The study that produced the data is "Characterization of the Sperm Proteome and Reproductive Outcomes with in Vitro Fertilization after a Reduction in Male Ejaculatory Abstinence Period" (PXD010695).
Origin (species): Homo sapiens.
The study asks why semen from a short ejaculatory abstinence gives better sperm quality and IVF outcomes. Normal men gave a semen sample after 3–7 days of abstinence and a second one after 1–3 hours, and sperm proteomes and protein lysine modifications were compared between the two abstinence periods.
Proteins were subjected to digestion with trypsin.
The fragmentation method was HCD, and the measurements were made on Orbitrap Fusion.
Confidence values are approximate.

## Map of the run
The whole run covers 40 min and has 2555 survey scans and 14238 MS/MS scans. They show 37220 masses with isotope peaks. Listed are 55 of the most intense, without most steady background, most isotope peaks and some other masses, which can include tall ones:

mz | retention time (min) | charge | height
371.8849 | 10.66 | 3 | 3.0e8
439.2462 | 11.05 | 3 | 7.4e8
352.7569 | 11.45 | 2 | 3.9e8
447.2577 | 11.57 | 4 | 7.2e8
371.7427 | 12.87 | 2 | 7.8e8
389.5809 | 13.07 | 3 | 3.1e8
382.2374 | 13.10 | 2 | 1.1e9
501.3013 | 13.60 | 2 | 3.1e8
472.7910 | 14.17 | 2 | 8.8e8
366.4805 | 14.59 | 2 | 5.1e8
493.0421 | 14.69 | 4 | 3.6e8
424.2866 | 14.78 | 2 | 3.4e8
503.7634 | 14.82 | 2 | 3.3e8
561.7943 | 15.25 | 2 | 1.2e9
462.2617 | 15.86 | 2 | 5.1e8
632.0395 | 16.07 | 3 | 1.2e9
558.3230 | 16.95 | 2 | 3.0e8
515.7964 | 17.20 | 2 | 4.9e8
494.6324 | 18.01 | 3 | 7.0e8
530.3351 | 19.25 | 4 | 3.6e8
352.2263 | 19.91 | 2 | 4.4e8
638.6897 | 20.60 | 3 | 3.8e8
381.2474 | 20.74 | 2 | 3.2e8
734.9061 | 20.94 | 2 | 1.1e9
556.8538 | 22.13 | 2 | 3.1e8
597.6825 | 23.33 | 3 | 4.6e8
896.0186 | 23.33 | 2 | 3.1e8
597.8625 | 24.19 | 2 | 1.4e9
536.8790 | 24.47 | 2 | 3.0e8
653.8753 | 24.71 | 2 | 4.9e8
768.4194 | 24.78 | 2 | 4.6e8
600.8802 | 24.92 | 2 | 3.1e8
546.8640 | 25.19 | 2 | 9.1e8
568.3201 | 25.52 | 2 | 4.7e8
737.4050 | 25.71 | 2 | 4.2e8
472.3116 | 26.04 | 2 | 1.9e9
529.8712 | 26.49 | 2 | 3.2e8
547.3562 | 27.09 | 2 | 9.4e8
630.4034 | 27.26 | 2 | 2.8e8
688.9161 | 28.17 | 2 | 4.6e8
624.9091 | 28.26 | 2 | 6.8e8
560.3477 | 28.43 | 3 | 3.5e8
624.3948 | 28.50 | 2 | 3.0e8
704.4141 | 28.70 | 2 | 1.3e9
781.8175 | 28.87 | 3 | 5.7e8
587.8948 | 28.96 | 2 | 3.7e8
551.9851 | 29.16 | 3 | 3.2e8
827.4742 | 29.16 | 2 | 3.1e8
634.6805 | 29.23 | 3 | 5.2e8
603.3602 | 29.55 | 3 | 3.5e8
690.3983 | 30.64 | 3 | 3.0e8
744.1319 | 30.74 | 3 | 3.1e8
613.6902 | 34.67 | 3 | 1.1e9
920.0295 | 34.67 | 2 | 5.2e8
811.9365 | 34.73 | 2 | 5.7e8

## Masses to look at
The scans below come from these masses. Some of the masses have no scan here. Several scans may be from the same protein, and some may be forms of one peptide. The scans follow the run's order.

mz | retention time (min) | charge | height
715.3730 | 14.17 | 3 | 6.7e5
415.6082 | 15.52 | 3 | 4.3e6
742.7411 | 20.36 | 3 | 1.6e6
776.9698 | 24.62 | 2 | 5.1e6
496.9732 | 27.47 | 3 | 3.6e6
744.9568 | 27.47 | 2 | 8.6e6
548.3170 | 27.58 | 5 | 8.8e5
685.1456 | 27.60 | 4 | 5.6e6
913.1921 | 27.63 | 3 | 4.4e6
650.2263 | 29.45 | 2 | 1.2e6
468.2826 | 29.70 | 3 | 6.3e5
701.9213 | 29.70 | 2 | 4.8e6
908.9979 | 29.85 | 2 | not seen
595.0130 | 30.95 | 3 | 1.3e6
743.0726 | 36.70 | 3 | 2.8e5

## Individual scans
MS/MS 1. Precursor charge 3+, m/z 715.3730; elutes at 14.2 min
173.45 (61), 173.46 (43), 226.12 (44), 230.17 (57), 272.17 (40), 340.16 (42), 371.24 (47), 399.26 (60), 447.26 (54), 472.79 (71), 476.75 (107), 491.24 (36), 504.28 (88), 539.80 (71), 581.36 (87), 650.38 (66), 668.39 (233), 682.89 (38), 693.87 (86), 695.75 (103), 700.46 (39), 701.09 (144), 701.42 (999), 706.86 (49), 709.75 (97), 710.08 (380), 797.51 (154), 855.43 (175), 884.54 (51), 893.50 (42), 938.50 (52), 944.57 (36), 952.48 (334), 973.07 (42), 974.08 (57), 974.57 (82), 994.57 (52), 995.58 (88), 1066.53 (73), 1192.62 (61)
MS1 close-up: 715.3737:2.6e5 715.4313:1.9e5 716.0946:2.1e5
Annotation: 272.17: y2 +PR, 371.24: y3 +V, 855.43: y8, 952.48: y9 +P, 476.75: y9 2+, 1066.53: y10 +N, 581.36: b3 +(+229.16)-HTL, 668.39: b4 +S, 893.50: b6 +PQ, 447.26: b6 2+, 504.28: b7 2+ +N, 539.80: b8 2+ +A, 1192.62: b9 +N, 693.87: b11 2+ +PP, 650.38: b4-H2O, 340.16: int. PQN, 230.17: whole tag
Ranking:
1) (+229.16)-HTLSPQNANPPSGQDVPR (0.99)
From: Isoform 3 of Calcium-binding tyrosine phosphorylation-regulated protein (CABYR, O75952-3)

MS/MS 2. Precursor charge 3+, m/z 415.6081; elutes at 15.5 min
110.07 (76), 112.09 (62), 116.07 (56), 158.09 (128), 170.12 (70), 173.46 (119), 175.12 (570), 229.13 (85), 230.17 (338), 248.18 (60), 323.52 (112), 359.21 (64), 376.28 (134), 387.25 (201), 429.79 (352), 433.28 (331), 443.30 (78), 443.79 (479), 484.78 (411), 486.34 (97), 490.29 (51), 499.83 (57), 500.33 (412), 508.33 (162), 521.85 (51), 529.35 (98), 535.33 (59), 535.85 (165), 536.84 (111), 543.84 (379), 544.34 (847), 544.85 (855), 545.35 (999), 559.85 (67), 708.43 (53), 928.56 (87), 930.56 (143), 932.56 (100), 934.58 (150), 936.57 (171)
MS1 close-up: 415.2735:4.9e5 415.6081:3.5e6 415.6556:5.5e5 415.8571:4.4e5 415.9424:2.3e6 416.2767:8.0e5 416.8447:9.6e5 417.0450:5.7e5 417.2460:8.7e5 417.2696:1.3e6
Annotation: 175.12: y1 +R, 529.35: y5, 359.21: b1 +(+229.16)-E, 387.25: b3 2+ +K(+229.16)G, 443.79: b4 2+ +I, 500.33: b5 2+ +L, 535.85: b6 2+ +A, 158.09: y1-NH3, 229.13: y2-NH3, 112.09: immonium R-NH3, 230.17: whole tag
Ranking:
1) (+229.16)-EK(+229.16)GILAR (0.99)
From: Cilia- and flagella-associated protein 58 (CFAP58, Q5T655)

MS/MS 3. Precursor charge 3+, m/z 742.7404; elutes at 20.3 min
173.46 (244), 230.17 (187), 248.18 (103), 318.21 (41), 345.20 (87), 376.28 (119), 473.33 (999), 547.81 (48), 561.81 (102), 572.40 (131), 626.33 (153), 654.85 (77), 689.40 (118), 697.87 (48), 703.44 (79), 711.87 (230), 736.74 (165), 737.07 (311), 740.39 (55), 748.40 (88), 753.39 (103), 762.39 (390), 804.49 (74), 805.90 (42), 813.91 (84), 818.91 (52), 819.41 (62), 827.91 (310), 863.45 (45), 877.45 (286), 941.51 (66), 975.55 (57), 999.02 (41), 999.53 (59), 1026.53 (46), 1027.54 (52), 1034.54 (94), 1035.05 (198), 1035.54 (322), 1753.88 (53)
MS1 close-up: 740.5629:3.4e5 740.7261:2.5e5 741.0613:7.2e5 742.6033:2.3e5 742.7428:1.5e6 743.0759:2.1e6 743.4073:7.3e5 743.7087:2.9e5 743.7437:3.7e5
Annotation: 376.28: y1 +K(+229.16), 473.33: y2 +P, 572.40: y3 +V, 703.44: y4 +M, 804.49: y5 +T, 975.55: y7 +GN, 941.51: y13 2+, 345.20: b1 +(+229.16)-D, 561.81: b6 2+, 626.33: b7 2+ +E, 654.85: b8 2+ +G, 711.87: b9 2+ +N, 762.39: b10 2+ +T, 827.91: b11 2+ +M, 1753.88: b12 +V, 877.45: b12 2+, 753.39: b10-H2O 2+, 818.91: b11-H2O 2+, 736.74: prec-H2O 3+, 737.07: prec-NH3 3+, 230.17: whole tag, 819.41: b11-H2O 2+ iso1
Ranking:
1) (+229.16)-DFK(+229.16)GSEEGNTMVPK(+229.16) (0.99)
From: Sphingomyelin phosphodiesterase 2 (SMPD2, O60906)

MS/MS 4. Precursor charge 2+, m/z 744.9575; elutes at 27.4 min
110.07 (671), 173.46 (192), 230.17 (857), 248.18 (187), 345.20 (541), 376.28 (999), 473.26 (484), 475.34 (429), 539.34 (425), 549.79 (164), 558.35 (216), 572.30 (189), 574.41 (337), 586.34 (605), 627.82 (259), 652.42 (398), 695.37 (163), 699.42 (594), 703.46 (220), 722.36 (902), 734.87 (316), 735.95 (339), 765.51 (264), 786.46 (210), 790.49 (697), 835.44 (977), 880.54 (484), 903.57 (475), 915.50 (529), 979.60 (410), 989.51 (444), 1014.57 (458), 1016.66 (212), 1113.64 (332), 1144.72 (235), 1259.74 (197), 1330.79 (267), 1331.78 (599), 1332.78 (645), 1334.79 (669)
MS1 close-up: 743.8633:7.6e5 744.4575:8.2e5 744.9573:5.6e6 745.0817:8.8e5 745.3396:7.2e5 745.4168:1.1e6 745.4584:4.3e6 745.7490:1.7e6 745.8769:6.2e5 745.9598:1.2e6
Annotation: 376.28: y1 +K(+229.16), 475.34: y2 +V, 574.41: y3 +V, 703.46: y4 +E, 790.49: y5 +S, 903.57: y6 +L, 1016.66: y7 +L, 1144.72: y8 +Q, 345.20: b1 +(+229.16)-D, 473.26: b2 +Q, 586.34: b3 +L, 699.42: b4 +L, 786.46: b5 +S, 915.50: b6 +E, 1014.57: b7 +V, 1113.64: b8 +V, 558.35: a3, 735.95: prec-H2O 2+, 230.17: whole tag
Ranking:
1) (+229.16)-DQLLSEVVK(+229.16) (0.99)
From: Cilia- and flagella-associated protein 58 (CFAP58, Q5T655)

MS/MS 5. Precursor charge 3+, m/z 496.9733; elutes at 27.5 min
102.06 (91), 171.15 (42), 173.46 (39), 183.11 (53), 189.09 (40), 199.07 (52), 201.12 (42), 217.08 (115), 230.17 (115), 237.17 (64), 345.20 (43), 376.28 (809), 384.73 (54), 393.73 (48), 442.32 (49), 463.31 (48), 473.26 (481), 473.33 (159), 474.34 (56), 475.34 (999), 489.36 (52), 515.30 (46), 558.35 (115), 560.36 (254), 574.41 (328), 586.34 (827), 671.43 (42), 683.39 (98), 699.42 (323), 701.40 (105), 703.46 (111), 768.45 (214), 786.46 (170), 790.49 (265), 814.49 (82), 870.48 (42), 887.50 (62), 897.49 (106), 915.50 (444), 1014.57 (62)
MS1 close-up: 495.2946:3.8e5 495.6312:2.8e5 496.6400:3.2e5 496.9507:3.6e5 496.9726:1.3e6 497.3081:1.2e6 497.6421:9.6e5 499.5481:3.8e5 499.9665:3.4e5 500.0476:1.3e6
Same neutral mass as scan 4, at another charge and at about the same time. Shared peaks include scan 4's b5, b6, b7, y1, y2, y3, y4 and y5.
Annotation: 376.28: y1 +K(+229.16), 475.34: y2 +V, 574.41: y3 +V, 703.46: y4 +E, 790.49: y5 +S, 345.20: b1 +(+229.16)-D, 473.26: b2 +Q, 586.34: b3 +L, 699.42: b4 +L, 786.46: b5 +S, 915.50: b6 +E, 1014.57: b7 +V, 768.45: b5-H2O, 897.49: b6-H2O, 558.35: a3, 671.43: a4, 887.50: a6, 183.11: int. LS-H2O, 189.09: int. SE-CO, 199.07: int. SE-H2O, 201.12: int. LS, 217.08: int. SE, 102.06: immonium E, 230.17: whole tag
Ranking:
1) (+229.16)-DQLLSEVVK(+229.16) (0.99)
From: Cilia- and flagella-associated protein 58 (CFAP58, Q5T655)

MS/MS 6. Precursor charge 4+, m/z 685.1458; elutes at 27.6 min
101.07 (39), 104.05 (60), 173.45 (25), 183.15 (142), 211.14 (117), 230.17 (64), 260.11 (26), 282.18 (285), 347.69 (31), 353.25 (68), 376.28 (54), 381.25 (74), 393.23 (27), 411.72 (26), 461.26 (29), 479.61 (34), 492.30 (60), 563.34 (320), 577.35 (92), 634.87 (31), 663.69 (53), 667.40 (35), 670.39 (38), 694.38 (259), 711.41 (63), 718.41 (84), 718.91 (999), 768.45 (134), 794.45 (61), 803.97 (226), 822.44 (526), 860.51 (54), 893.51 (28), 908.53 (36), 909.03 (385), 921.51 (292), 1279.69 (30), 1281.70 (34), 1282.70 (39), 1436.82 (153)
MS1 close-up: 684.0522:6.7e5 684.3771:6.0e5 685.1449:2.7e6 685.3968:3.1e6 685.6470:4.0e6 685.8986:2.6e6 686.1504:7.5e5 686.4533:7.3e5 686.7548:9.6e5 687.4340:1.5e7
Annotation: 376.28: y1 +K(+229.16), 667.40: y3 +YQ, 577.35: y5 2+ +EK(+229.16), 634.87: y6 2+ +D, 670.39: y7 2+ +A, 1436.82: y8 +P, 718.91: y8 2+, 479.61: y8 3+, 768.45: y9 2+ +V, 803.97: y10 2+ +A, 860.51: y11 2+ +I, 909.03: y12 2+ +P, 393.23: b1 +(+229.16)-Y, 492.30: b2 +V, 563.34: b3 +A, 694.38: b4 +M, 822.44: b5 +Q, 921.51: b6 +V, 794.45: a5, 893.51: a6, 183.15: int. PI-CO, 211.14: int. PI, 260.11: int. MQ, 282.18: int. PIA, 381.25: int. VPIA, 101.07: immonium Q, 104.05: immonium M, 230.17: whole tag
Ranking:
1) (+229.16)-YVAMQVPIAVPADEK(+229.16)YQK(+229.16) (0.99)
From: Isoform 3 of Calcium-binding tyrosine phosphorylation-regulated protein (CABYR, O75952-3)

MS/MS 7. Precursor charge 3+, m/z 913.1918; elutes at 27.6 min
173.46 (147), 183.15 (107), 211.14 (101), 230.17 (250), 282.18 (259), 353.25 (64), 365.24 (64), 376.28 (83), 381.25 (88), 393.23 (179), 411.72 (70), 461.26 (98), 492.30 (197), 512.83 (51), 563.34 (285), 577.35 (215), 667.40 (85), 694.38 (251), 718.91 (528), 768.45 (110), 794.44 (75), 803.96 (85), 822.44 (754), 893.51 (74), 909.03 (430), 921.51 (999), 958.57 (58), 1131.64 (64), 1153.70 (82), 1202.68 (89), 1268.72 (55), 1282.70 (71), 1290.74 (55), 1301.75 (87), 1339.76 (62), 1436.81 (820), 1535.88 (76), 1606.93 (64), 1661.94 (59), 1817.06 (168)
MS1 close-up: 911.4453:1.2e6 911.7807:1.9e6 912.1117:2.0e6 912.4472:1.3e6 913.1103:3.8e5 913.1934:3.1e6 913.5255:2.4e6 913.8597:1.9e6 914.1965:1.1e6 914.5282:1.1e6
Same neutral mass as scan 6, in a different charge state and at about the same time. Recurring here: scan 6's y1, y3, y5 2+, y8, y8 2+, y9 2+, y10 2+ and y12 2+.
Annotation: 376.28: y1 +K(+229.16), 667.40: y3 +YQ, 512.83: y4 2+ +K(+229.16), 1153.70: y5 +E, 577.35: y5 2+, 1268.72: y6 +D, 1339.76: y7 +A, 1436.81: y8 +P, 718.91: y8 2+, 1535.88: y9 +V, 768.45: y9 2+, 1606.93: y10 +A, 803.96: y10 2+, 1817.06: y12 +PI, 909.03: y12 2+, 958.57: y13 2+ +V, 393.23: b1 +(+229.16)-Y, 492.30: b2 +V, 563.34: b3 +A, 694.38: b4 +M, 822.44: b5 +Q, 921.51: b6 +V, 1131.64: b8 +PI, 1202.68: b9 +A, 1301.75: b10 +V, 365.24: a1, 794.44: a5, 893.51: a6, 183.15: int. PI-CO, 211.14: int. PI, 282.18: int. PIA, 381.25: int. VPIA, 230.17: whole tag
Ranking:
1) (+229.16)-YVAMQVPIAVPADEK(+229.16)YQK(+229.16) (0.99)
From: Isoform 3 of Calcium-binding tyrosine phosphorylation-regulated protein (CABYR, O75952-3)

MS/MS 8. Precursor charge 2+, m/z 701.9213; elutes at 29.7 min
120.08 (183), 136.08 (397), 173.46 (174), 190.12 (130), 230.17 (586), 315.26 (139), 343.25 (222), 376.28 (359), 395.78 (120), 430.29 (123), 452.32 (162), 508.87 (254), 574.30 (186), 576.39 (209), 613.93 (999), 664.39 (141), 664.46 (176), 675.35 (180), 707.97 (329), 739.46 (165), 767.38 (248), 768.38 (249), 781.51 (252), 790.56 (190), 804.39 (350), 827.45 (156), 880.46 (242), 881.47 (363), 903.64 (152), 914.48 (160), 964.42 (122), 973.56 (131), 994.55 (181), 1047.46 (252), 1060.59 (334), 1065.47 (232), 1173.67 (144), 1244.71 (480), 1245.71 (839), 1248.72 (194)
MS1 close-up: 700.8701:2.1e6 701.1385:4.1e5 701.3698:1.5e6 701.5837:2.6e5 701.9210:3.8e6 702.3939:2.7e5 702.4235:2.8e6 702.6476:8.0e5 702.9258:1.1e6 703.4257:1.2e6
Annotation: 376.28: y1 +K(+229.16), 576.39: y3 +SL, 739.46: y4 +Y, 973.56: y6 +SF, 1060.59: y7 +S, 343.25: b1 +(+229.16)-L, 430.29: b2 +S, 664.39: b4 +SF, 827.45: b5 +Y, 914.48: b6 +S, 315.26: a1, 120.08: immonium F, 136.08: immonium Y, 230.17: whole tag
Ranking:
1) (+229.16)-LSSFYSLK(+229.16) (0.99)
From: Serpin B5 (SERPINB5, P36952)

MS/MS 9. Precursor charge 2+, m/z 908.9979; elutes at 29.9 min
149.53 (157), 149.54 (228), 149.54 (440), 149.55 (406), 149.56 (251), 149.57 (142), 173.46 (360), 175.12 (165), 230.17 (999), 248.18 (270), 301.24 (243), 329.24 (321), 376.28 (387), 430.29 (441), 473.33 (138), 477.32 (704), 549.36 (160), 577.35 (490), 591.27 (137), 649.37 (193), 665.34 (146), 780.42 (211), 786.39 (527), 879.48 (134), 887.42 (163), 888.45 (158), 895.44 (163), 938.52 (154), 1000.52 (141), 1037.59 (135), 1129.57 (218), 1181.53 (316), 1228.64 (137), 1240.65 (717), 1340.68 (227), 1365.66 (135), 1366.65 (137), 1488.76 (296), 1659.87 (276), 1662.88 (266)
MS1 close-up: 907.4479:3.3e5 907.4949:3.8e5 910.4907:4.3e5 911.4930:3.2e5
Annotation: 376.28: y1 +K(+229.16), 477.32: y2 +T, 649.37: y4 +GD, 780.42: y5 +M, 879.48: y6 +V, 1240.65: y9 +PTY, 1488.76: y11 +TF, 329.24: b1 +(+229.16)-V, 430.29: b2 +T, 577.35: b3 +F, 938.52: b6 +PTY, 1037.59: b7 +V, 1340.68: b10 +MGD, 301.24: a1, 549.36: a3, 230.17: whole tag
Ranking:
1) (+229.16)-VTFPTYVMGDTK(+229.16) (0.99)
From: Isoform 3 of Calcium-binding tyrosine phosphorylation-regulated protein (CABYR, O75952-3)

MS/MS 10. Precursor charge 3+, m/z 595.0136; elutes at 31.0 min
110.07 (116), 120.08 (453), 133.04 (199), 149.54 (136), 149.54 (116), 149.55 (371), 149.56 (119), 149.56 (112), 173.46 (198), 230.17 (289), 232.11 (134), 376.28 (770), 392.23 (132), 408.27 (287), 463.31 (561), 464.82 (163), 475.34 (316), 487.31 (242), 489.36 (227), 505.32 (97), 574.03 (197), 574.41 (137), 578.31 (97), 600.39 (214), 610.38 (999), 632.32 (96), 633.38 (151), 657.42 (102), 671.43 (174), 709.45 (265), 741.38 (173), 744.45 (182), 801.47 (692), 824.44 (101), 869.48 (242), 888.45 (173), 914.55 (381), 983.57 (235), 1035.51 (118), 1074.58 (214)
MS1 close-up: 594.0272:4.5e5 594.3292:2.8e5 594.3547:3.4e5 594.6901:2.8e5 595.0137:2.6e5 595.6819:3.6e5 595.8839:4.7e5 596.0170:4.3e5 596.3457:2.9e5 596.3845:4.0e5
Annotation: 376.28: y1 +K(+229.16), 463.31: y2 +S, 610.38: y3 +F, 709.45: y4 +V, 869.48: y5 +C(+57.02), 487.31: b3 +(+229.16)-SGI, 600.39: b4 +I, 657.42: b5 +G, 744.45: b6 +S, 801.47: b7 +G, 914.55: b8 +L, 1074.58: b9 +C(+57.02), 120.08: immonium F, 133.04: immonium C(cam), 230.17: whole tag
Ranking:
1) (+229.16)-SGIIGSGLC(+57.02)VFSK(+229.16) (0.99)
From: Sphingomyelin phosphodiesterase 2 (SMPD2, O60906)

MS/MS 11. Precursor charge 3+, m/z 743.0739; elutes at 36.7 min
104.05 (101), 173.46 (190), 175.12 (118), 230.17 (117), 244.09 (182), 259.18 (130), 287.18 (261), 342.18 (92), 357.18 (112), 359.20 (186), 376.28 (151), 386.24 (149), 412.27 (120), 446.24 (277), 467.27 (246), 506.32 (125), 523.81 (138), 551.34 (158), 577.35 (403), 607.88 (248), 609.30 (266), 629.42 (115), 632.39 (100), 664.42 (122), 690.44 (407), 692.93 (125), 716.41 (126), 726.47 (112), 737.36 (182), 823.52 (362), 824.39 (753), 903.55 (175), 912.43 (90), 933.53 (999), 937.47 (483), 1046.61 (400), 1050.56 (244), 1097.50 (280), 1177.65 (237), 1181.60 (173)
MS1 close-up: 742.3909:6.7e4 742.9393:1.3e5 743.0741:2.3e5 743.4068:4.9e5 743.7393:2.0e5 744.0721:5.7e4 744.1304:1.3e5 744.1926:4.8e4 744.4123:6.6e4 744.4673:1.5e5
Annotation: 175.12: y1 +R, 359.20: y3 +PS, 446.24: y4 +S, 609.30: y5 +Y, 737.36: y6 +Q, 824.39: y7 +S, 937.47: y8 +L, 1050.56: y9 +L, 1181.60: y10 +M, 506.32: b2 +(+229.16)-YL, 577.35: b3 +A, 690.44: b4 +L, 933.53: b6 +QD, 1046.61: b7 +L, 1177.65: b8 +M, 342.18: y3-NH3, 244.09: int. QD, 357.18: int. LQD, 104.05: immonium M, 230.17: whole tag
Ranking:
1) (+229.16)-YLALQDLMLLSQYSPSR (0.99)
From: Nucleoporin NDC1 (NDC1, Q9BTX1)

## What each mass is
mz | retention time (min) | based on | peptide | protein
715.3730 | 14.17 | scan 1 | (+229.16)-HTLSPQNANPPSGQDVPR | CABYR
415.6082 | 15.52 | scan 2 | (+229.16)-EK(+229.16)GILAR | CFAP58
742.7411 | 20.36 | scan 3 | (+229.16)-DFK(+229.16)GSEEGNTMVPK(+229.16) | SMPD2
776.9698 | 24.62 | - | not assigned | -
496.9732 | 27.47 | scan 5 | (+229.16)-DQLLSEVVK(+229.16) | CFAP58
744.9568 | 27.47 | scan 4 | (+229.16)-DQLLSEVVK(+229.16) | CFAP58
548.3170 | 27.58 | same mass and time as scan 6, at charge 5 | (+229.16)-YVAMQVPIAVPADEK(+229.16)YQK(+229.16) | CABYR
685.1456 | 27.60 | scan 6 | (+229.16)-YVAMQVPIAVPADEK(+229.16)YQK(+229.16) | CABYR
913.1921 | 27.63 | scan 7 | (+229.16)-YVAMQVPIAVPADEK(+229.16)YQK(+229.16) | CABYR
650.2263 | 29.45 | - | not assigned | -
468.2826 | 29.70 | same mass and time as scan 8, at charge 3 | (+229.16)-LSSFYSLK(+229.16) | SERPINB5
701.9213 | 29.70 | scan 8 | (+229.16)-LSSFYSLK(+229.16) | SERPINB5
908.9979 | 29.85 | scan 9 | (+229.16)-VTFPTYVMGDTK(+229.16) | CABYR
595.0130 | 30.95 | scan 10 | (+229.16)-SGIIGSGLC(+57.02)VFSK(+229.16) | SMPD2
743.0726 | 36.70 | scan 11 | (+229.16)-YLALQDLMLLSQYSPSR | NDC1

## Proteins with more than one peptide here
- Scans 1, 6, 7 and 9: 3 peptides of Isoform 3 of Calcium-binding tyrosine phosphorylation-regulated protein (CABYR, O75952-3). These scans cover residues 242-253 and 290-325 of its 379 residues.
- Scans 2, 4 and 5: 2 peptides of Cilia- and flagella-associated protein 58 (CFAP58, Q5T655). These scans cover residues 163-171 and 665-671 of its 872 residues.
- Scans 3 and 10: 2 peptides of Sphingomyelin phosphodiesterase 2 (SMPD2, O60906). These scans cover residues 75-87 and 206-219 of its 423 residues.